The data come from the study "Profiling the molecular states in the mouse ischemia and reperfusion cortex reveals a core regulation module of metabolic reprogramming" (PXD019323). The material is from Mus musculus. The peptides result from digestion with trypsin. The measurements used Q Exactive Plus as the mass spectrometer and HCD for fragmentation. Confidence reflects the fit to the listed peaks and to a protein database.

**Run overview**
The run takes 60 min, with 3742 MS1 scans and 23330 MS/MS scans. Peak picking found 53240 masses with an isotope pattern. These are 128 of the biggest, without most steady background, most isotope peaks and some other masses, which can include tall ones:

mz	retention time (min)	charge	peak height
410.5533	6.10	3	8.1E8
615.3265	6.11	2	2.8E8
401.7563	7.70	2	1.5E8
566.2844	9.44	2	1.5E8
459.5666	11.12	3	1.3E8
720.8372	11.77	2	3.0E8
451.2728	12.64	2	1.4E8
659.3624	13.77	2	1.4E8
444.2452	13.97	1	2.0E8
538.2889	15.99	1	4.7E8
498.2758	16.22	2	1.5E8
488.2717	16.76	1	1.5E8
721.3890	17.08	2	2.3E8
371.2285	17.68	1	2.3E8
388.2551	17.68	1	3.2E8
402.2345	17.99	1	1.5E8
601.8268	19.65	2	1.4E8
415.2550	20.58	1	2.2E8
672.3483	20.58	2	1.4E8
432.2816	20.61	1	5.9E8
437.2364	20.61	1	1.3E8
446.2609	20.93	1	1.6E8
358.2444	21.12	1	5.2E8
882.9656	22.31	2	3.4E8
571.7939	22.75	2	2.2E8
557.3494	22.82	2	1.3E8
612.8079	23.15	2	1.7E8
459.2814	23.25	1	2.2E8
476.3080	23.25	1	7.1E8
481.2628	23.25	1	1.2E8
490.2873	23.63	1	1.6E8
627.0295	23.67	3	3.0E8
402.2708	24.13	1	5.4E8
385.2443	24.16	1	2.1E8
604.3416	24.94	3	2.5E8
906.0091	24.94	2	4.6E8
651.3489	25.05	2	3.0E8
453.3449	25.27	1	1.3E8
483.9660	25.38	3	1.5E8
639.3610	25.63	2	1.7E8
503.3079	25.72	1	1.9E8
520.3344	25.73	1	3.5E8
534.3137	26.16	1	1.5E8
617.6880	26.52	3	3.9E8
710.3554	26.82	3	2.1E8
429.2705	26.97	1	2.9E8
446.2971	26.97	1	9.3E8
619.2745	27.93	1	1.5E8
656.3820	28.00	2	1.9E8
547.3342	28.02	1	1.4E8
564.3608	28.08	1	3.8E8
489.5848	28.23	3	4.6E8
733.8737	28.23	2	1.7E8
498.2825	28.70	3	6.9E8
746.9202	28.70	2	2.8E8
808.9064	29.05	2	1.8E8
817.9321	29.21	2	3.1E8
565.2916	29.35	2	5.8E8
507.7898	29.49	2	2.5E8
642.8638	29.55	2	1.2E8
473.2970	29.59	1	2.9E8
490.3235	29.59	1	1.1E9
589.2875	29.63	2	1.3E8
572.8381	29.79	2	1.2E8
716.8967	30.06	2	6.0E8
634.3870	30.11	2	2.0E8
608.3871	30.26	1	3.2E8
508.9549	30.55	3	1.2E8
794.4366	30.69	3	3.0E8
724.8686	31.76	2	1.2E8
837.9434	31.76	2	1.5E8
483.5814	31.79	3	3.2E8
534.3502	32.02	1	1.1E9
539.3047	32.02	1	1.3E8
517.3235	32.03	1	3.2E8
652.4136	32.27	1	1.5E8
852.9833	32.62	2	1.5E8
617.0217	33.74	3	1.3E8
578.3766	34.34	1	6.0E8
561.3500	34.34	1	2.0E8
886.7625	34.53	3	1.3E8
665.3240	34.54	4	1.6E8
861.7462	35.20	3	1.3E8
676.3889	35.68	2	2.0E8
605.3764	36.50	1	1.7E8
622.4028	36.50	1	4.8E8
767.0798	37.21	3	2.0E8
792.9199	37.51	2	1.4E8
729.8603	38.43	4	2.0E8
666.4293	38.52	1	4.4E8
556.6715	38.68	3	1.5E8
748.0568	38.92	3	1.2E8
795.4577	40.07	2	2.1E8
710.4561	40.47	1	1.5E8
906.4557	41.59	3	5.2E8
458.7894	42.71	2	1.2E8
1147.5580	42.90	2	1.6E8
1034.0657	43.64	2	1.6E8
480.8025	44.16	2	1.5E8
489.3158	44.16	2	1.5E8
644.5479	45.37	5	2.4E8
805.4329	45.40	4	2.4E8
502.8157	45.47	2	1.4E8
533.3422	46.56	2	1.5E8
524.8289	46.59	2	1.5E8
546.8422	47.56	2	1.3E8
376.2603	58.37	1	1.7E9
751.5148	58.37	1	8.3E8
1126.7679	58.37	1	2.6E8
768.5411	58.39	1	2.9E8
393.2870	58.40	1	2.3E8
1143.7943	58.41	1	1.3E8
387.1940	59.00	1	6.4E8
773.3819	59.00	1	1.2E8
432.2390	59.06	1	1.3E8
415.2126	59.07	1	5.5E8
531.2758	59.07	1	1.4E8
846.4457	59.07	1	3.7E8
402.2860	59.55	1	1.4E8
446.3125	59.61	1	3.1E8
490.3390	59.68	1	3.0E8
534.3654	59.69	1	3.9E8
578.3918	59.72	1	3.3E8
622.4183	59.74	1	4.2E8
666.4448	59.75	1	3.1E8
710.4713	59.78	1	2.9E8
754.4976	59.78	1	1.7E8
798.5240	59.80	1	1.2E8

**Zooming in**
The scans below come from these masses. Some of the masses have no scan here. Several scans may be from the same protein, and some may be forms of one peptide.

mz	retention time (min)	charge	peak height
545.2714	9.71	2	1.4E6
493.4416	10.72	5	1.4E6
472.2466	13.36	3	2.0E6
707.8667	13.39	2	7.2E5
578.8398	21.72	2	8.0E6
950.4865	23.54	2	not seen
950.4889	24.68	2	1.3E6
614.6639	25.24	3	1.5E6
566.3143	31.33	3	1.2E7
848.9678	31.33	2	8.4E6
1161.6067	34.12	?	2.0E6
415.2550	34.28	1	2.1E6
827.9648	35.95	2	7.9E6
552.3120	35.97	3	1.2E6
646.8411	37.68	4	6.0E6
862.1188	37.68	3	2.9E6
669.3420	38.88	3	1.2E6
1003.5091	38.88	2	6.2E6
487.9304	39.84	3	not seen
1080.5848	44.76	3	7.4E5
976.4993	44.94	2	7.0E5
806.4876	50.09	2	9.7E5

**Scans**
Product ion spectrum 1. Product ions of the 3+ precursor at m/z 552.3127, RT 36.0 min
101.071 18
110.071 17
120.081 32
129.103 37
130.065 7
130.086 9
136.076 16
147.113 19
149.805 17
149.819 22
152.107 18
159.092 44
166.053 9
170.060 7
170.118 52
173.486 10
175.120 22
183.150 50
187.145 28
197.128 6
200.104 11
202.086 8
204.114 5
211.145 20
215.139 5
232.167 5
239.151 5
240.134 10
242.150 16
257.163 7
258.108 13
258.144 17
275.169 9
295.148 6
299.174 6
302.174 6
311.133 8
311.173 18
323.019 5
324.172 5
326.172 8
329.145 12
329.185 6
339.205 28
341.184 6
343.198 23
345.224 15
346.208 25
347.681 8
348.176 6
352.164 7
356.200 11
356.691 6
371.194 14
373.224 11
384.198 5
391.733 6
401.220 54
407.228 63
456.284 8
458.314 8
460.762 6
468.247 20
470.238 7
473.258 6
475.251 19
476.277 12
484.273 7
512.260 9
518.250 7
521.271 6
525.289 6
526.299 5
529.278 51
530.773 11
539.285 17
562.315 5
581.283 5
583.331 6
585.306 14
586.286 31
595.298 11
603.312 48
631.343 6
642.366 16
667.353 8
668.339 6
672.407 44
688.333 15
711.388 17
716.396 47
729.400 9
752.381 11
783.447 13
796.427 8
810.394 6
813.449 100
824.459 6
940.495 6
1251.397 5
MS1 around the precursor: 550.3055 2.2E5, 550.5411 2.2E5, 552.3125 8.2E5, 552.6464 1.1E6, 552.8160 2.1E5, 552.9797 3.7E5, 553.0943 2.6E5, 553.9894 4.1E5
Interpretation: WK[hydroxyisobutyryl]QLSLPLQEAQK [0.90]
Marked peaks:
y7+	813.449
y7++	407.228
b2+	401.220
b3+	529.278
int. LP-CO	183.150
y5+	603.312
y6+	716.396
W immonium	159.092
y1-H2O+	129.103
y5-NH3+	586.286
int. PLQ	339.205
y3+	346.208
int. K[hydroxyisobutyryl]Q	343.198
int. LP	211.145
int. PLQE	468.247
y4+	475.251
y1+	147.113
Q immonium	101.071
int. PLQEA	539.285
b5-H2O+	711.388
y2-NH3+	258.144
int. QL	242.150
b4+	642.366
int. LQE	371.194
y5-H2O+	585.306
int. QE	258.108
int. QEA	329.145
a2+	373.224
b5-H2O++	356.200
int. AQ	200.104
b5+	729.400
y2+	275.169
y1-NH3+	130.086
y7-NH3+	796.427
int. K[hydroxyisobutyryl]QL	456.284
y2-H2O+	257.163
b5-NH3++	356.691
y3-NH3+	329.185
b6-H2O+	824.459
b2-NH3+	384.198

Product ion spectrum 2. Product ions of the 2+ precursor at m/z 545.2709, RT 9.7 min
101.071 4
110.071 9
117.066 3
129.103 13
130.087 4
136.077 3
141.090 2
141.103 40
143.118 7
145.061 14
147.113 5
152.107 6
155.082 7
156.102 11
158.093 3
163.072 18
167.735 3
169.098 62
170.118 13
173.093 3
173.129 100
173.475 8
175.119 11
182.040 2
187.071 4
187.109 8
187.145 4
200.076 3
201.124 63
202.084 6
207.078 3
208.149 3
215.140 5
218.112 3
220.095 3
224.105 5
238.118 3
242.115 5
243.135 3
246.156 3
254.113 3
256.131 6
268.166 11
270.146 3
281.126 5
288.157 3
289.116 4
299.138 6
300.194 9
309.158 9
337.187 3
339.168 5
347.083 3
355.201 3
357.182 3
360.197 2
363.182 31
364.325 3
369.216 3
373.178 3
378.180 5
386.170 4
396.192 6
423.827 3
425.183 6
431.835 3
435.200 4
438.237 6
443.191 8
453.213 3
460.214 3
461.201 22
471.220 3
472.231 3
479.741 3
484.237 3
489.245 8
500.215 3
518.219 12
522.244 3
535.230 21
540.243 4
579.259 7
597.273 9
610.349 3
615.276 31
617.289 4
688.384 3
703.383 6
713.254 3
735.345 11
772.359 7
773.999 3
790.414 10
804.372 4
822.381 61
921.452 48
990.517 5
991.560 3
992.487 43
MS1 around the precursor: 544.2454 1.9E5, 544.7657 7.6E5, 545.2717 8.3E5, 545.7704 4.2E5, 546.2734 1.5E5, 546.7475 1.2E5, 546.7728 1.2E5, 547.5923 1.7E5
Interpretation: PAVSK[Lactyl]GDGMR [0.75]
Marked peaks:
b2+	169.098
y7+	822.381
y8+	921.452
y9+	992.487
a2+	141.103
y3+	363.182
y5+	535.230
y6+	735.345
y1+	175.119
b3+	268.166
y7-H2O+	804.372
b4-H2O+	337.187
y1-NH3+	158.093
b4+	355.201

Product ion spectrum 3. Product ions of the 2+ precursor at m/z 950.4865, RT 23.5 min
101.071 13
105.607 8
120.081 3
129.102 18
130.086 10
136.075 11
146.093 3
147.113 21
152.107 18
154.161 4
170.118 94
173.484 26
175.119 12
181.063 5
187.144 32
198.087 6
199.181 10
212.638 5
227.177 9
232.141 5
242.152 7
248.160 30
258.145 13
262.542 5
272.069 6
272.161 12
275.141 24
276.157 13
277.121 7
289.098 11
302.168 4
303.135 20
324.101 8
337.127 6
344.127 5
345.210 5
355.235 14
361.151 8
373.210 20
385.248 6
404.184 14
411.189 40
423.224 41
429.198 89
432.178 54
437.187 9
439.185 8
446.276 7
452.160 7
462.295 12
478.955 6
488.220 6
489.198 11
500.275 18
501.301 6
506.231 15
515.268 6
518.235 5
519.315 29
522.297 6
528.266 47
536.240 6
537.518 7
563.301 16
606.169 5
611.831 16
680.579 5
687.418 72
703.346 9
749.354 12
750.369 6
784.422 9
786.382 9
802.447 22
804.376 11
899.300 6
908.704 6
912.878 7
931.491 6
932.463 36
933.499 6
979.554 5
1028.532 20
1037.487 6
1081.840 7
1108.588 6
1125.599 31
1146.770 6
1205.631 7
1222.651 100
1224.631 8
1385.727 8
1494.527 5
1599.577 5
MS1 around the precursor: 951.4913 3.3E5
Interpretation: LLQC[Carbamidomethyl]YPPPEDAAVK[hydroxyisobutyryl]GR [0.90]
Marked peaks:
y11+	1222.651
y6+	687.418
y10+	1125.599
y7+	802.447
y9+	1028.532
y11++	611.831
y10++	563.301
b3+	355.235
Q immonium	101.071
y1+	175.119
Y immonium	136.075
a2+	199.181
b2+	227.177
y12+	1385.727
int. PPED	439.185
int. AAV	242.152
int. QC[Carbamidomethyl]Y	452.160
y3+	446.276
y11-NH3+	1205.631
b4+	515.268
int. AVK[hydroxyisobutyryl]	385.248
int. PPPED	536.240
y10-NH3+	1108.588
y8+	931.491
y2+	232.141

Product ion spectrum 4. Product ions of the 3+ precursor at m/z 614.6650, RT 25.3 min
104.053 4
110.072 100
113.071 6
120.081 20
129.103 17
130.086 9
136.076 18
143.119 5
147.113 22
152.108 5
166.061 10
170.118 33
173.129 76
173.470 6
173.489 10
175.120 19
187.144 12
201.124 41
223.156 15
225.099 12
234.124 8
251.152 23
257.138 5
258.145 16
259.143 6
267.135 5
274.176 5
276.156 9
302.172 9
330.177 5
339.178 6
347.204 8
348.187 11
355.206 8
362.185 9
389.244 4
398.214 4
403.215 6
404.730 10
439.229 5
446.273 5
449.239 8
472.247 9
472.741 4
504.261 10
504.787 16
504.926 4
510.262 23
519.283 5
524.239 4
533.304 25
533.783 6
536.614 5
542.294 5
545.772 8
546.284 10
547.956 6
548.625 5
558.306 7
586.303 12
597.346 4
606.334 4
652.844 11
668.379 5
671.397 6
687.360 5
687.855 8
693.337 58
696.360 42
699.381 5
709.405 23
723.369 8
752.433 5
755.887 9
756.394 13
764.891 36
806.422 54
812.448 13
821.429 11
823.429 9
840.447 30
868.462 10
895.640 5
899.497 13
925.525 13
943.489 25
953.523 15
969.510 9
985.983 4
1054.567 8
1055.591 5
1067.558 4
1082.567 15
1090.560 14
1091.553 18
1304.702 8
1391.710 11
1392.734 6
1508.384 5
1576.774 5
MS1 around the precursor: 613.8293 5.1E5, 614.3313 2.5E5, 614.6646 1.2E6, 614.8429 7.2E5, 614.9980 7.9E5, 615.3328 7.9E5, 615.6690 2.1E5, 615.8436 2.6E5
Interpretation: SLLHSK[hydroxyisobutyryl]FHLC[Carbamidomethyl]SVATR [0.90]
Marked peaks:
H immonium	110.072
a2+	173.129
y6+	693.337
y7+	806.422
y11++	696.360
b2+	201.124
y12++	764.891
y8+	943.489
y5+	533.304
b8-NH3++	510.262
int. LH	251.152
F immonium	120.081
y1+	175.120
int. SVA	258.145
int. LH-CO	223.156
y9+	1090.560
b7+	899.497
y12-H2O++ isotope	756.394
int. HSK[hydroxyisobutyryl]F	586.303
int. HS	225.099
y13++	821.429
y10++	652.844
y11+	1391.710
y12-H2O++	755.887
y8++	472.247
int. SK[hydroxyisobutyryl]	302.172
y11-NH3++	687.855
y3+	347.204
y9++	545.772
y10+	1304.702
int. SK[hydroxyisobutyryl]F	449.239
y2-NH3+	259.143
y13+++	547.956
y4+	446.273
int. HSK[hydroxyisobutyryl]	439.229
y11-H2O++	687.360
b6+	752.433
int. SK[hydroxyisobutyryl]-CO	274.176
y3-NH3+	330.177

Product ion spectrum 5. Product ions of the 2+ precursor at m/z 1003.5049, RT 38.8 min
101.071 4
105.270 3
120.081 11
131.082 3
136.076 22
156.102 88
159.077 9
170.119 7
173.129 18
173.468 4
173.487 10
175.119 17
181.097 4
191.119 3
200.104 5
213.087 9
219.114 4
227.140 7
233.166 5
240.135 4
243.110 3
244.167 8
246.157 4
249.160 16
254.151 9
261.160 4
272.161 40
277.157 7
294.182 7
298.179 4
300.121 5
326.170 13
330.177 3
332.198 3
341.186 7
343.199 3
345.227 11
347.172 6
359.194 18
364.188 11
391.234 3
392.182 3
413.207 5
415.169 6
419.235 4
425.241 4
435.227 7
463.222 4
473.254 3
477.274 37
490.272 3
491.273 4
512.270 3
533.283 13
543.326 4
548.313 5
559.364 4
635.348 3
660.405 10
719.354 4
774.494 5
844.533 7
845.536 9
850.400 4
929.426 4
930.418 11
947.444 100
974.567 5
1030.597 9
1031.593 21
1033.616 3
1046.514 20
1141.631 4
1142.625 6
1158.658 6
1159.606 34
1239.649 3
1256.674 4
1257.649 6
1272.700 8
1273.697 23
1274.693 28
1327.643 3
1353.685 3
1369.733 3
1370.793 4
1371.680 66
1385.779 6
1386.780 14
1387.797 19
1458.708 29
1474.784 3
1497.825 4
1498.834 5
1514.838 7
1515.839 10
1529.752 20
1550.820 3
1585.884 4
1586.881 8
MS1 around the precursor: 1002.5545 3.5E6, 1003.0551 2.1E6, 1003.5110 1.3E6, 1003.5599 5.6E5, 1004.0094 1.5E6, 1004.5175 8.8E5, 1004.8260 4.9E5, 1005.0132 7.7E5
Interpretation: LYK[Lactyl]ASPDLVPMGEWTAR [0.90]
Marked peaks:
y8+	947.444
y12+	1371.680
b3+	477.274
y10+	1159.606
y13+	1458.708
Y immonium	136.076
y9+	1046.514
y14+	1529.752
int. K[Lactyl]AS	359.194
y1+	175.119
a2+	249.160
y4+	533.283
int. PDL	326.170
y8-NH3+	930.418
b2+	277.157
int. K[Lactyl]AS-H2O	341.186
int. YK[Lactyl]A	435.227
int. PMGE	415.169
int. SPDL	413.207
b4+	548.313
int. SPD	300.121
y6+	719.354
y2+	246.157
y7+	850.400
y8-H2O+	929.426
int. PDLV	425.241
y12-H2O+	1353.685
b5+	635.348
y3-NH3+	330.177

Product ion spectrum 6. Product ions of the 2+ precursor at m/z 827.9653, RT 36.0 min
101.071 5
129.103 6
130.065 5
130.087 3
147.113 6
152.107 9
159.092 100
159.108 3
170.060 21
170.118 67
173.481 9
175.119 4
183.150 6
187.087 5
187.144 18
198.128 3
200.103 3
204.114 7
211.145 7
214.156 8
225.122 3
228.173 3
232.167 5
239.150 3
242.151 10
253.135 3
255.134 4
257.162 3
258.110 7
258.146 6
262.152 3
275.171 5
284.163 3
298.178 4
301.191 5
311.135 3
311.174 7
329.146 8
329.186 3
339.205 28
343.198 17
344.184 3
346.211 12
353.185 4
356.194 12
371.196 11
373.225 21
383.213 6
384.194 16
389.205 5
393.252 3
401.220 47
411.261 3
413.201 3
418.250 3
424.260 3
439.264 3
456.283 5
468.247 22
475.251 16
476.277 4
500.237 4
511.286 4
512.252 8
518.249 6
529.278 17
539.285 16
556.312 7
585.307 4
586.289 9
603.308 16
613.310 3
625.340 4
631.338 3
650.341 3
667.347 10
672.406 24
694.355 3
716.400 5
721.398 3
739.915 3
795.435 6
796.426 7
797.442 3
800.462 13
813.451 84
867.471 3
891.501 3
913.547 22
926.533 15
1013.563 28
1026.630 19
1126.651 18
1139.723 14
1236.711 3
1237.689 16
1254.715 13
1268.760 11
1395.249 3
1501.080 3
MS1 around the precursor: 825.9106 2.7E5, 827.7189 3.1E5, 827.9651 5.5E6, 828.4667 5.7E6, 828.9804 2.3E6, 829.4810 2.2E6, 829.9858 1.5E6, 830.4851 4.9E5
Same neutral mass as scan 1, at another charge and at about the same time. Shared peaks include scan 1's b3+, y1+, y2+, y3+, y4+, y5+, y6+ and y7+.
Interpretation: WK[hydroxyisobutyryl]QLSLPLQEAQK [0.90]
Marked peaks:
W immonium	159.092
y7+	813.451
b2+	401.220
int. PLQ	339.205
y9+	1013.563
int. PLQE	468.247
a2+	373.225
y10+	1126.651
b3+	529.278
int. K[hydroxyisobutyryl]Q	343.198
b2-NH3+	384.194
int. PLQEA	539.285
y11-NH3+	1237.689
y4+	475.251
y5+	603.308
y8+	926.533
y11+	1254.715
y3+	346.211
int. LQE	371.196
int. PLQEAQ	667.347
int. QL	242.151
y5-NH3+	586.289
int. QEA	329.146
int. QL-CO	214.156
b3-NH3+	512.252
int. QE	258.110
y7-NH3+	796.426
int. LP	211.145
b2-H2O+	383.213
int. LP-CO	183.150
y2-NH3+	258.146
y1-H2O+	129.103
y1+	147.113
y7-H2O+	795.435
int. K[hydroxyisobutyryl]QL	456.283
y6+	716.400
Q immonium	101.071
y2+	275.171
int. LQE-H2O	353.185
y5-H2O+	585.307
int. SLP	298.178
b4-NH3+	625.340
int. QEA-H2O	311.135
y11-H2O+	1236.711
y3-NH3+	329.186
y1-NH3+	130.087
y2-H2O+	257.162
int. AQ	200.103
int. LSLP	411.261

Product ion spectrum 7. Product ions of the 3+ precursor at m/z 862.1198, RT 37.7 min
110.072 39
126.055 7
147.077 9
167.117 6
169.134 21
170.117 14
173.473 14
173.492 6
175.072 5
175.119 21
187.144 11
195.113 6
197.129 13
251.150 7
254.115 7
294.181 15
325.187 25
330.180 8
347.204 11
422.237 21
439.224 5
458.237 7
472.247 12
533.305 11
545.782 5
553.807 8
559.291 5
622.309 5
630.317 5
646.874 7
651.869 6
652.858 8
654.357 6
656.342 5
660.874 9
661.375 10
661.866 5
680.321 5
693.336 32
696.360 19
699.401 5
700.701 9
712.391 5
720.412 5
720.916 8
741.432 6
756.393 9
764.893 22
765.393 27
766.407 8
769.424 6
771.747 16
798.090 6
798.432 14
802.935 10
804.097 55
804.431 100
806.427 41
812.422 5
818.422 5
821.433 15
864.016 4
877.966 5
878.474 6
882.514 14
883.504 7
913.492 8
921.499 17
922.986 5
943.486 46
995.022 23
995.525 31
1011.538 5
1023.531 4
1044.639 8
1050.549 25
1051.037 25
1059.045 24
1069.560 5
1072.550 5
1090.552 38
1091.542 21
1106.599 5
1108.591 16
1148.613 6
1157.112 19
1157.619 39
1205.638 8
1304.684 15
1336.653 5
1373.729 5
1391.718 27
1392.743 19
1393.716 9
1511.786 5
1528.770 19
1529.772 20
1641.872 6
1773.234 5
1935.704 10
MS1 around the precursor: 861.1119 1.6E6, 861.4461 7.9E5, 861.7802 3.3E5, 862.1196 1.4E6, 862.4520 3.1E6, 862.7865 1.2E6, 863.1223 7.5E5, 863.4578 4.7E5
Against scan 4, the neutral mass is about 742.36 Da heavier. Shared peaks include scan 4's y7+, y8++, y9+, y9++, y10+, y11+, y11++ and y12++. Shifted by that mass: scan 4's b2+ to 943.486 (b9+ here), b7+ to 1641.872 (b14+ here).
Interpretation: SSPPVQFSLLHSK[hydroxyisobutyryl]FHLC[Carbamidomethyl]SVATR [0.90]
Marked peaks:
y20+++ isotope	804.431
y20+++	804.097
b9+	943.486
y7+	806.427
y19++ isotope	1157.619
H immonium	110.072
y9+	1090.552
y6+	693.336
y16++ isotope	995.525
y11+	1391.718
y12++ isotope	765.393
int. PVQ	325.187
y17-NH3++	1050.549
y17++	1059.045
y16++	995.022
y12++	764.893
int. PV-CO	169.134
y1+	175.119
y12+ isotope	1529.772
y12+	1528.770
y19++	1157.112
y11++	696.360
y15++	921.499
y18++	1108.591
y19+++	771.747
b14++	821.433
int. PPV	294.181
y10+	1304.684
int. PV	197.129
y8++	472.247
y3+	347.204
y5+	533.305
a2+	147.077
b21++	1205.638
y3-NH3+	330.180
int. LH	251.150
b3-H2O+	254.115
y14++ isotope	878.474
y19-NH3++	1148.613
b14+	1641.872
int. PP-CO	167.117
int. PP	195.113
y9++	545.782
int. PVQFS	559.291
int. PPVQFS	656.342
b14-H2O++	812.422
y9-H2O+	1072.550
y14++	877.966
b2+	175.072

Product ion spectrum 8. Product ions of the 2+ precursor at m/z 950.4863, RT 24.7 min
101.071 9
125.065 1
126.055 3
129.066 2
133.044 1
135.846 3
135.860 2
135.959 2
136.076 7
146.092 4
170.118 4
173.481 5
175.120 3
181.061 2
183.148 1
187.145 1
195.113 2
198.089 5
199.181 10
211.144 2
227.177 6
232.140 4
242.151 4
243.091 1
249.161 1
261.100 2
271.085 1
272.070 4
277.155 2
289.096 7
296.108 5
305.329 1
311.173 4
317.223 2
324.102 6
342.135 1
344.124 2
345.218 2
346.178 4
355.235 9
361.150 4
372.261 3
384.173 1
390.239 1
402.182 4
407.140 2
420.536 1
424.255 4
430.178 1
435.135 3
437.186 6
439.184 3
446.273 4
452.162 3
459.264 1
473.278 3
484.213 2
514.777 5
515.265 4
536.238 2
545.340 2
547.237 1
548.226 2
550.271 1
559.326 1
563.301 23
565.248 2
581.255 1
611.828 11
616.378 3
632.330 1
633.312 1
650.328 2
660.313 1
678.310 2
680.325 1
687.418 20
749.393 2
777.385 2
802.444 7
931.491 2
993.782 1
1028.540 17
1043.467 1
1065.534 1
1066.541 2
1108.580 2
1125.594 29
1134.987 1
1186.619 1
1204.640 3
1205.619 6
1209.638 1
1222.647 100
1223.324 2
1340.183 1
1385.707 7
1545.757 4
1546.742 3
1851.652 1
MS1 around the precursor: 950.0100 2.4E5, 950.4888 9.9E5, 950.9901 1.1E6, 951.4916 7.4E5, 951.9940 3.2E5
Same precursor as scan 3. The peaks in common include scan 3's y7+, y8+, y9+, y10+, y10++, y11+, y11++ and y12+.
Interpretation: LLQC[Carbamidomethyl]YPPPEDAAVK[hydroxyisobutyryl]GR [0.90]
Marked peaks:
y11+	1222.647
y10+	1125.594
y10++	563.301
y6+	687.418
y9+	1028.540
y11++	611.828
a2+	199.181
b3+	355.235
Q immonium	101.071
int. QC[Carbamidomethyl]	289.096
Y immonium	136.076
y7+	802.444
y12+	1385.707
b2+	227.177
int. C[Carbamidomethyl]Y	324.102
y11-NH3+	1205.619
int. C[Carbamidomethyl]Y-CO	296.108
y9++	514.777
int. LQ	242.151
b4+	515.265
y3+	446.273
int. LQC[Carbamidomethyl]	402.182
y2+	232.140
y5+	616.378
int. QC[Carbamidomethyl]Y	452.162
y11-H2O+	1204.640
y1+	175.120
int. PPED	439.184
int. PPPED	536.238
y4+	545.340
y8+	931.491
int. LQC[Carbamidomethyl]Y	565.248
int. PP	195.113
int. QC[Carbamidomethyl]-CO	261.100
C(cam) immonium	133.044
int. PPEDAA	581.255
b5-H2O+	660.313

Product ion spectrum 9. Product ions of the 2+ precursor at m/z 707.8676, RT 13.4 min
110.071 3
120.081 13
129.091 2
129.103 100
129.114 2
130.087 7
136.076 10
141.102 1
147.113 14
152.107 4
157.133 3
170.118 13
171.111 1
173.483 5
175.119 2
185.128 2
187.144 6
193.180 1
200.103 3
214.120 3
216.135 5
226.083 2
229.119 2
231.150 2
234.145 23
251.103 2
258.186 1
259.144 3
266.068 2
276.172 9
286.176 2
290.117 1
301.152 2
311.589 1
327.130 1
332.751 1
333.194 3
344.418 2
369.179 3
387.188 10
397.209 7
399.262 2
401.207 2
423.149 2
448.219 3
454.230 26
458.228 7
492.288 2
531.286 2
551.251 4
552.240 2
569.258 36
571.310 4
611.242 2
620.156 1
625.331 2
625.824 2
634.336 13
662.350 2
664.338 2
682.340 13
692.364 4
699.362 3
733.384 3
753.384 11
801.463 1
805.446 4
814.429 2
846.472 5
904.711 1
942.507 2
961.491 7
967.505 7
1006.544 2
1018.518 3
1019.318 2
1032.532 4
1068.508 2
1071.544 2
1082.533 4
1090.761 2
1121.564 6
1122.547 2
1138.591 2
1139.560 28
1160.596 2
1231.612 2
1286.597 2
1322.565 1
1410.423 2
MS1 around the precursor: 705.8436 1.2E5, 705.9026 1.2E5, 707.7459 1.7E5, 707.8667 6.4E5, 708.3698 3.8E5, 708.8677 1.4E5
Interpretation: FKGDK[hydroxyisobutyryl]ALDGYSK [0.90]
Marked peaks:
y1-H2O+	129.103
y5+	569.258
y10+	1139.560
y4+	454.230
y2+	234.145
y1+	147.113
y6+	682.340
F immonium	120.081
y11++	634.336
y7+	753.384
Y immonium	136.076
int. GDK[hydroxyisobutyryl]	387.188
b2+	276.172
y8+	967.505
b8+	961.491
int. GDK[hydroxyisobutyryl]A	458.228
y1-NH3+	130.087
y3+	397.209
y10-H2O+	1121.564
b7+	846.472
y2-H2O+	216.135
y9+	1082.533
y5-H2O+	551.251
b6+	733.384
b4+	448.219
b9+	1018.518
precursor-NH3++	699.362
b2-NH3+	259.144
int. AL-CO	157.133
b3+	333.194
y6-H2O+	664.338
y5-NH3+	552.240
b5+	662.350
y11-H2O++	625.331
int. K[hydroxyisobutyryl]AL	399.262
int. AL	185.128
int. KGD	301.152
int. YS	251.103
int. LD	229.119
int. DGYS	423.149
y11-NH3++	625.824
int. K[hydroxyisobutyryl]A	286.176
y10-NH3+	1122.547
int. DK[hydroxyisobutyryl]A	401.207

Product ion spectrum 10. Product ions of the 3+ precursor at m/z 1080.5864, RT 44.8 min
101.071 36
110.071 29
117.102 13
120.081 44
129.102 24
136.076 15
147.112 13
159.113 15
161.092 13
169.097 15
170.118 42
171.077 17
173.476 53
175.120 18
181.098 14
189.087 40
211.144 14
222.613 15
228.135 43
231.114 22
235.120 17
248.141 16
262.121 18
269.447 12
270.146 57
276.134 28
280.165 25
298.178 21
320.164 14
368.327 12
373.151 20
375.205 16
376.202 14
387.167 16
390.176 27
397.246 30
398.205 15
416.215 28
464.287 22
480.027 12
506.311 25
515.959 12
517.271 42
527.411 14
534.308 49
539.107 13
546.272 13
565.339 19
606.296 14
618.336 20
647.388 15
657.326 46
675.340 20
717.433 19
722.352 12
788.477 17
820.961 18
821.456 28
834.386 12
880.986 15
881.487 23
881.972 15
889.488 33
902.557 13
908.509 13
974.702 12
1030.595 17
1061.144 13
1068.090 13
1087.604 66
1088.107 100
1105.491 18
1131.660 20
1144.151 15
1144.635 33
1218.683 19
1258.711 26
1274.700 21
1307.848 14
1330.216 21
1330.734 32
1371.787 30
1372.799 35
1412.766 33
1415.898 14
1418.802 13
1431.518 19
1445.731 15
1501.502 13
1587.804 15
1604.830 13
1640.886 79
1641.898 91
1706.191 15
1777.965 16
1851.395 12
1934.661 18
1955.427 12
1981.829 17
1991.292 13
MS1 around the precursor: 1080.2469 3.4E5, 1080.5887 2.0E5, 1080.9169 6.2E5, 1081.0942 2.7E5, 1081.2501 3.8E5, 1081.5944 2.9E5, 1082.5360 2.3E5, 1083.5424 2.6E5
Interpretation: TSVQFQNFLPTVVHPGDLQTQLAVQTK[hydroxyisobutyryl]R picked at isotope +1 [0.40]
Marked peaks:
y19++ isotope	1088.107
y14+ isotope	1641.898
y14+	1640.886
y19++	1087.604
b3-H2O+	270.146
int. PTVVH	534.308
F immonium	120.081
b2+	189.087
Q immonium	101.071
y11+ isotope	1372.799
y15++	889.488
y11+	1371.787
int. PTVV	397.246
H immonium	110.071
b4+	416.215
y14++ isotope	821.456
int. FQN	390.176
y10+	1258.711
int. PTV-H2O	280.165
y8-H2O++	506.311
y15-NH3++ isotope	881.487
y23-NH3++	1330.216
int. PTV	298.178
y22++	1274.700
y5+	717.433
y1+	175.120
y14++	820.961
b2-H2O+	171.077
y6+	788.477
int. VQF	375.205
y15+	1777.965
y20++	1144.151
b4-H2O+	398.205
y15-NH3++	880.986
a2+	161.092

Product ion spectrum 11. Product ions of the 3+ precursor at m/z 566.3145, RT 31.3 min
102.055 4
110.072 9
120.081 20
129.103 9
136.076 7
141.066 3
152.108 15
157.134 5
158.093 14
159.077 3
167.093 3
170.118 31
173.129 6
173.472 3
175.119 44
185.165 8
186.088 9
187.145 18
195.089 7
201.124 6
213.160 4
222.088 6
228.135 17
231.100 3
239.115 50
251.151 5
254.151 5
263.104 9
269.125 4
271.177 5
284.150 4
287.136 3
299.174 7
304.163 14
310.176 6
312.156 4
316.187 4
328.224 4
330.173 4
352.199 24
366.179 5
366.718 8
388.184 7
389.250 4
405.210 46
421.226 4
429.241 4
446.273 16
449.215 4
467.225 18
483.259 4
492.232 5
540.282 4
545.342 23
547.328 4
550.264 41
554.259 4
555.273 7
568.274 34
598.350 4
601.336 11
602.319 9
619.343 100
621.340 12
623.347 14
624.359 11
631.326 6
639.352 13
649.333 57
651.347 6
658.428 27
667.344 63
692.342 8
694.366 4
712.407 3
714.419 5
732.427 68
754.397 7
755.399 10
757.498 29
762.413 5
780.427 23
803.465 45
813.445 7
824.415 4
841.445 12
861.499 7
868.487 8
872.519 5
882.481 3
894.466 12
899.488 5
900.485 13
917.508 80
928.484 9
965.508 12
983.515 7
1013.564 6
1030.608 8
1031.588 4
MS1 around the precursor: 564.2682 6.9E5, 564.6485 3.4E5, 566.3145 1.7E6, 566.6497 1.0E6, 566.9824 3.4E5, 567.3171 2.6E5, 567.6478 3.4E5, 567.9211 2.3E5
Interpretation: THIDTVINALK[hydroxyisobutyryl]TER [0.90]
Marked peaks:
y4+	619.343
y7+	917.508
y5+	732.427
b6+	667.344
b6-H2O+	649.333
b2+	239.115
y3+	405.210
y6+	803.465
y1+	175.119
b5-H2O+	550.264
b5+	568.274
b3+	352.199
b7+	780.427
b4+	467.225
int. IN	228.135
y1-NH3+	158.093
y2+	304.163
a6+	639.352
y7-NH3+	900.485
b8+	894.466
b9+	965.508
y4-H2O+	601.336
H immonium	110.072
y4-NH3+	602.319
int. NA	186.088
y5++	366.718
int. VI-CO	185.165
int. INA	299.174
y3-NH3+	388.184
int. TV-CO	173.129
int. TV	201.124
y8-NH3+	1013.564
y4++	310.176
int. HI	251.151
int. HID	366.179
b7-H2O+	762.413
y5-H2O+	714.419
b9++	483.259
b4-H2O+	449.215
int. VI	213.160
int. K[hydroxyisobutyryl]T	316.187
E immonium	102.055
int. LK[hydroxyisobutyryl]	328.224
a5+	540.282
int. TE	231.100
y2-NH3+	287.136

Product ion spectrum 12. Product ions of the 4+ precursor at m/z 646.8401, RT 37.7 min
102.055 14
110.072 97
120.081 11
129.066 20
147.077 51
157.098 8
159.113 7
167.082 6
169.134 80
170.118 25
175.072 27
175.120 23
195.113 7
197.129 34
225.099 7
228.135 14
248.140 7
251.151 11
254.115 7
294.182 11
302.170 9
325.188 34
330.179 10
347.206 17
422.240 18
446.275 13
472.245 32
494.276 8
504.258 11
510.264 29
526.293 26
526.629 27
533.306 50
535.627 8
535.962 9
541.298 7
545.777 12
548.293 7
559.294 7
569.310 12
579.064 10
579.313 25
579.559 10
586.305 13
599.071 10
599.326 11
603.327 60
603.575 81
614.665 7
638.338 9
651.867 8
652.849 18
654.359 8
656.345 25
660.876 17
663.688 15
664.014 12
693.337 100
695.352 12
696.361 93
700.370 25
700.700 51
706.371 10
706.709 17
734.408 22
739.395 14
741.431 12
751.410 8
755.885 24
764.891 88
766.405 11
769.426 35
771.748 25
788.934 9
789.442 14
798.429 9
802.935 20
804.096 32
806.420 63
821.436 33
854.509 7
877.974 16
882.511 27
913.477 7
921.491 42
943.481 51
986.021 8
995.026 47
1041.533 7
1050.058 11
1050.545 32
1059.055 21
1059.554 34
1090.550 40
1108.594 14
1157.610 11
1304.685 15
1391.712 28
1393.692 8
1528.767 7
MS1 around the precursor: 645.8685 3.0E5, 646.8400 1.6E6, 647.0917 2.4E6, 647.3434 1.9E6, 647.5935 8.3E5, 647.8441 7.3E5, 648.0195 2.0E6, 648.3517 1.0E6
The same neutral mass as scan 7, at another charge and at about the same time. The peaks in common include that scan's y12++, y14++, y15++, y16++, y17++, y18++, y19+++ and y20+++.
Interpretation: SSPPVQFSLLHSK[hydroxyisobutyryl]FHLC[Carbamidomethyl]SVATR [0.90]
Marked peaks:
y6+	693.337
H immonium	110.072
y11++	696.361
y12++	764.891
y20++++ isotope	603.575
int. PV-CO	169.134
y7+	806.420
y20++++	603.327
a2+	147.077
b9+	943.481
y5+	533.306
y16++	995.026
y15++	921.491
y9+	1090.550
y17++ isotope	1059.554
int. PVQ	325.188
int. PV	197.129
b14++	821.436
y20+++	804.096
y17-NH3++	1050.545
y8++	472.245
y12+++	510.264
y11+	1391.712
b2+	175.072
int. PPVQFS	656.345
y19++++ isotope	579.313
y19+++	771.748
y12-H2O++	755.885
y1+	175.120
y17++	1059.055
int. PPVQ	422.240
y10++	652.849
y17+++ isotope	706.709
y3+	347.206
y14++	877.974
y16+++	663.688
y10+	1304.685
y18++	1108.594
y18+++	739.395
int. VQ	228.135
y4+	446.275
int. PPVQF	569.310
y9++	545.777
int. PPV	294.182
int. LH	251.151
F immonium	120.081
y17-H2O++	1050.058
y19++++ 2nd isotope	579.559
y19++++	579.064
y3-NH3+	330.179
y17+++	706.371
int. SK[hydroxyisobutyryl]	302.170
y16-H2O++	986.021
int. HS	225.099
y12+	1528.767
b3-H2O+	254.115
y15+++	614.665
int. PP	195.113

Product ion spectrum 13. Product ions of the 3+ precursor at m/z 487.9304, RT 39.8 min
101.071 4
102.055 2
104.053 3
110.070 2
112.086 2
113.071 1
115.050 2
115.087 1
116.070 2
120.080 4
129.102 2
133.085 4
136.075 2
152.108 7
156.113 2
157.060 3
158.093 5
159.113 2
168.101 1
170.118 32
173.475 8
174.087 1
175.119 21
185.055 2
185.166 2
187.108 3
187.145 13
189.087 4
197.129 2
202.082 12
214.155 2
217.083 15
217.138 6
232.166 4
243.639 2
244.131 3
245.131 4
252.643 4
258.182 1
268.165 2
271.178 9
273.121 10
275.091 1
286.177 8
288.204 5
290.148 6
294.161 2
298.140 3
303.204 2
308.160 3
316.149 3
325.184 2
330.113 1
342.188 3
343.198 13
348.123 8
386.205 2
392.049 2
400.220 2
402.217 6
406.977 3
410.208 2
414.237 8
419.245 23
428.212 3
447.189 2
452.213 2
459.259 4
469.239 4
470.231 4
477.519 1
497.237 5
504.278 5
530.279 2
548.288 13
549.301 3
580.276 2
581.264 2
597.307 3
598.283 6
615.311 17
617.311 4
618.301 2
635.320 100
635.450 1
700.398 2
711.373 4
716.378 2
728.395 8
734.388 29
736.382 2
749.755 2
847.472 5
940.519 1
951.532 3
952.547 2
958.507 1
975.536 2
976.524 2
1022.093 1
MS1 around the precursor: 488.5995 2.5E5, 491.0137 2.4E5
Interpretation: SNAK[hydroxyisobutyryl]QIVSEMLR [0.90]
Marked peaks:
y5+	635.320
y6+	734.388
y3+	419.245
y1+	175.119
b5+	615.311
int. SE	217.083
int. K[hydroxyisobutyryl]Q	343.198
y4+	548.288
b2+	202.082
b3+	273.121
y2-NH3+	271.178
b7++	414.237
b6+	728.395
int. AK[hydroxyisobutyryl]	286.177
int. SEM	348.123
b5-NH3+	598.283
int. ML-CO	217.138
y3-NH3+	402.217
y1-NH3+	158.093
y7+	847.472
y2+	288.204
b4-H2O+	469.239
int. SE-CO	189.087
b6-NH3+	711.373
Q immonium	101.071
y5-H2O+	617.311
int. ML	245.131
b4-NH3+	470.231
b5++	308.160
M immonium	104.053
b4++	244.131
int. VSE	316.149
int. VS	187.108
int. VSE-H2O	298.140
int. NAK[hydroxyisobutyryl]	400.220
y8+	975.536
y6-H2O+	716.378
int. VS-CO	159.113
E immonium	102.055
int. VSEM	447.189
a6+	700.398
b2-NH3+	185.055
y4-H2O+	530.279
R-NH3 immonium	112.086
int. SEM-H2O	330.113
y8-NH3+	958.507
int. AK[hydroxyisobutyryl]-CO	258.182
a2+	174.087

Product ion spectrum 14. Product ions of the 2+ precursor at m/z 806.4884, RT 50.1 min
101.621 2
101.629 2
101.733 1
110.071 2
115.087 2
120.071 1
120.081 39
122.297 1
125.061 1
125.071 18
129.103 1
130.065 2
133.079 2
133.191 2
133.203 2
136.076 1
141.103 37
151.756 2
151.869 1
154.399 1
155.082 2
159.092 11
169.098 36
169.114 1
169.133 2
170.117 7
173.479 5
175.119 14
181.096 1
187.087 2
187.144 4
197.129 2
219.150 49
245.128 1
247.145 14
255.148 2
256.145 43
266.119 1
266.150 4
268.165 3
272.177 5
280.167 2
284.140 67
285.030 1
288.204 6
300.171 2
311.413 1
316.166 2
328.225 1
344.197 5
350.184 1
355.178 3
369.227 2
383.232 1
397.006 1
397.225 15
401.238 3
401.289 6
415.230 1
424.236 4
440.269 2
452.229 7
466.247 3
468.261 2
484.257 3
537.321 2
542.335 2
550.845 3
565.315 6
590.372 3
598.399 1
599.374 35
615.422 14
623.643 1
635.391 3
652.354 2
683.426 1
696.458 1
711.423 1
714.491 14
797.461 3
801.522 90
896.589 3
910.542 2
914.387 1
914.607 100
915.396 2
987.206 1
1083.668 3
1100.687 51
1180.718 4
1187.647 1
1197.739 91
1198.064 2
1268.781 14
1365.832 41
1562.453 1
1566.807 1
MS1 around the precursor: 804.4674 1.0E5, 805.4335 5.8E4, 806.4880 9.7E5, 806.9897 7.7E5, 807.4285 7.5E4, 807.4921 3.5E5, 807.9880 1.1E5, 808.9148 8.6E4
Interpretation: FVPAPWLSVK[hydroxyisobutyryl]LLR [0.90]
Marked peaks:
y7+	914.607
y9+	1197.739
y6+	801.522
int. PW	284.140
y8+	1100.687
a2+	219.150
int. PW-CO	256.145
y11+	1365.832
F immonium	120.081
int. PA-CO	141.103
int. PA	169.098
y9++	599.374
b4-H2O+	397.225
y1+	175.119
b2+	247.145
y5+	714.491
y4+	615.422
y10+	1268.781
W immonium	159.092
int. PAPW	452.229
y2+	288.204
y3+	401.289
int. PAPWL	565.315
b3+	344.197
int. WL-CO	272.177
int. PAP	266.150
y9-NH3+	1180.718
int. PWLSVK[hydroxyisobutyryl]	797.461
int. PWLS	484.257
int. APW	355.178
int. VPA	268.165
y9-H2O++	590.372
int. SVK[hydroxyisobutyryl]	401.238
y8++	550.845
y7-H2O+	896.589
y8-NH3+	1083.668
y8-NH3++	542.335
int. WL	300.171
int. APWL	468.261
int. VP-CO	169.133
int. VP	197.129
int. SVK[hydroxyisobutyryl]-H2O	383.232
y11++	683.426
y4-NH3+	598.399
int. K[hydroxyisobutyryl]L	328.225

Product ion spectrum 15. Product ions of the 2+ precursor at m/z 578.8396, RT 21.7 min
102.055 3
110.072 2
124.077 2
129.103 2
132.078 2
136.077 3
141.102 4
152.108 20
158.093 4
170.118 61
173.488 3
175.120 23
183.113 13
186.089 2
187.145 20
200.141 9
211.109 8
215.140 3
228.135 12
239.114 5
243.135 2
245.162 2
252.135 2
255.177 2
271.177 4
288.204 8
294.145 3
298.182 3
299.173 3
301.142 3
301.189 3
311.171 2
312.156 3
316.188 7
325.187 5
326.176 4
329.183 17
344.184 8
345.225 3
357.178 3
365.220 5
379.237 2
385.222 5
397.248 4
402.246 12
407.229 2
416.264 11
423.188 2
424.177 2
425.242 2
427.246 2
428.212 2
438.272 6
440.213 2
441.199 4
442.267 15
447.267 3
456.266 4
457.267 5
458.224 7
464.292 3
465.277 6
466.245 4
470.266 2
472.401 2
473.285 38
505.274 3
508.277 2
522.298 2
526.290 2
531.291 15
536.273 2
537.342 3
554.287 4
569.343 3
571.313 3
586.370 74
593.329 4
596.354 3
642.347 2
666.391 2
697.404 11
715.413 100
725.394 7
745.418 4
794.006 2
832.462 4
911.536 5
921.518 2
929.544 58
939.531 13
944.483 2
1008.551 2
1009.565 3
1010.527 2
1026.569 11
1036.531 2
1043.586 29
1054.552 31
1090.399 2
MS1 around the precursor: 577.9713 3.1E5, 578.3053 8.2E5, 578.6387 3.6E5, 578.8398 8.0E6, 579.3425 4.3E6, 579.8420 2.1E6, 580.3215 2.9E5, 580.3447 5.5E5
Interpretation: INK[hydroxyisobutyryl]ELANIR [0.90]
Marked peaks:
y6+	715.413
y5+	586.370
y7+	929.544
y4+	473.285
y8+	1043.586
y1+	175.120
int. NK[hydroxyisobutyryl]	329.183
b3+	442.267
b2+	228.135
y3+	402.246
y8-NH3+	1026.569
y6-H2O+	697.404
a2+	200.141
b2-NH3+	211.109
int. K[hydroxyisobutyryl]E	344.184
y2+	288.204
int. NK[hydroxyisobutyryl]E	458.224
int. K[hydroxyisobutyryl]E-CO	316.188
y7++	465.277
int. K[hydroxyisobutyryl]EL	457.267
y7-H2O+	911.536
y3-NH3+	385.222
y1-NH3+	158.093
y7-H2O++	456.266
y2-NH3+	271.177
b4-NH3+	554.287
y5-NH3+	569.343
b4+	571.313
int. EL-CO	215.140
int. LAN	299.173
E immonium	102.055
int. NK[hydroxyisobutyryl]-CO	301.189
int. EL	243.135
b3-NH3+	425.242
int. AN	186.089
y8++	522.298
int. NK[hydroxyisobutyryl]E-H2O	440.213
b5-H2O+	666.391

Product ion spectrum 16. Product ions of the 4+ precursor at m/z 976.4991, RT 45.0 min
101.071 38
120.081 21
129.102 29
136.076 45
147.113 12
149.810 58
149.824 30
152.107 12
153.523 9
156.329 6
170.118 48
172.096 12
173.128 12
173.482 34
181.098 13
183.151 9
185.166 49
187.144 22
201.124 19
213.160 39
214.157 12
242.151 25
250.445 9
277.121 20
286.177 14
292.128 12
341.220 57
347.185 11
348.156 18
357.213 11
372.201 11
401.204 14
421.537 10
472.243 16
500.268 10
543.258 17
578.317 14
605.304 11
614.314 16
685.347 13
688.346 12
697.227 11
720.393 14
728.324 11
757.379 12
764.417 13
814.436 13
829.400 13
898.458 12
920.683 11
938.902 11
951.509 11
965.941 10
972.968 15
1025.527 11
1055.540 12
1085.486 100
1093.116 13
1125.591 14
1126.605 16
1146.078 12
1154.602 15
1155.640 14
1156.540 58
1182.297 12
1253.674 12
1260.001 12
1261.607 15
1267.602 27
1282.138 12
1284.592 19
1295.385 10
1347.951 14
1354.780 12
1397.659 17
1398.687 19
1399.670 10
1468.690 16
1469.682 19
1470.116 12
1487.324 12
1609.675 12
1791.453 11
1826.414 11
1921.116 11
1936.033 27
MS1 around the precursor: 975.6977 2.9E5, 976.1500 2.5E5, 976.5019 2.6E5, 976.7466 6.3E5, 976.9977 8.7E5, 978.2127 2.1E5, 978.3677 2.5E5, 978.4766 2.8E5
Interpretation: VLQIVTNRDDVQGYAAK[hydroxyisobutyryl]TVFEALQAPAC[Carbamidomethyl]HENMVK picked at isotope +1 [0.40]
Marked peaks:
y9+	1085.486
y10+	1156.540
b3+	341.220
a2+	185.166
Y immonium	136.076
b2+	213.160
Q immonium	101.071
y1-H2O+	129.102
F immonium	120.081
y13+ isotope	1469.682
y11+	1284.592
int. FEA	348.156
y12+	1397.659
y13+	1468.690
b10+	1154.602
y17++	972.968
b11+	1253.674
y6+	757.379
y1+	147.113
int. GYA	292.128
int. AAK[hydroxyisobutyryl]	357.213
int. TNR	372.201

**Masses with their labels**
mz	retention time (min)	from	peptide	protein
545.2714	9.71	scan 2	PAVSK[Lactyl]GDGMR (uncertain)	Ap2a1 (or a close relative), if the peptide is right
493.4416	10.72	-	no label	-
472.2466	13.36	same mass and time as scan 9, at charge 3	FKGDK[hydroxyisobutyryl]ALDGYSK	Ap2a1 (or a close relative)
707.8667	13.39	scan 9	FKGDK[hydroxyisobutyryl]ALDGYSK	Ap2a1 (or a close relative)
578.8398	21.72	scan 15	INK[hydroxyisobutyryl]ELANIR	Ap2a1 (or a close relative)
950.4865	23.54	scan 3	LLQC[Carbamidomethyl]YPPPEDAAVK[hydroxyisobutyryl]GR	Ap2a1
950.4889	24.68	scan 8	LLQC[Carbamidomethyl]YPPPEDAAVK[hydroxyisobutyryl]GR	Ap2a1
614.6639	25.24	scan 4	SLLHSK[hydroxyisobutyryl]FHLC[Carbamidomethyl]SVATR	Ap2a1
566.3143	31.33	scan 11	THIDTVINALK[hydroxyisobutyryl]TER	Ap2a1
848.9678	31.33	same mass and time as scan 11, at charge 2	THIDTVINALK[hydroxyisobutyryl]TER	Ap2a1
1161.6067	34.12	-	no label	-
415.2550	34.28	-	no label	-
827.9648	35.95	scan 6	WK[hydroxyisobutyryl]QLSLPLQEAQK	Ap2a1
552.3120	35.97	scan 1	WK[hydroxyisobutyryl]QLSLPLQEAQK	Ap2a1
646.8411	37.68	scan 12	SSPPVQFSLLHSK[hydroxyisobutyryl]FHLC[Carbamidomethyl]SVATR	Ap2a1
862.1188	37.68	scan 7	SSPPVQFSLLHSK[hydroxyisobutyryl]FHLC[Carbamidomethyl]SVATR	Ap2a1
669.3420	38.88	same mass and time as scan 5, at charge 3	LYK[Lactyl]ASPDLVPMGEWTAR	Ap2a1
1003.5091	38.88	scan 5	LYK[Lactyl]ASPDLVPMGEWTAR	Ap2a1
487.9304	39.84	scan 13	SNAK[hydroxyisobutyryl]QIVSEMLR	Ap2a1
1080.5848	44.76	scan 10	TSVQFQNFLPTVVHPGDLQTQLAVQTK[hydroxyisobutyryl]R picked at isotope +1 (only a guess)	Ap2a1, if the peptide is right
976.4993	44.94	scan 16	VLQIVTNRDDVQGYAAK[hydroxyisobutyryl]TVFEALQAPAC[Carbamidomethyl]HENMVK picked at isotope +1 (only a guess)	Ap2a1, if the peptide is right
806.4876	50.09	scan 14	FVPAPWLSVK[hydroxyisobutyryl]LLR	Ap2a1 (or a close relative)

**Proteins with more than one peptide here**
- Scans 1, 3, 4, 5, 6, 7, 8, 9, 11, 12, 13, 14 and 15: 10 peptides of AP-2 complex subunit alpha-1 (Ap2a1, P17426). These scans cover residues 33-41, 44-55, 175-191, 251-279, 368-381, 400-411, 517-538 and 879-891 of its 977 residues. 3 of the peptides could also come from a close relative. Scans 2, 10 and 16 may belong here too.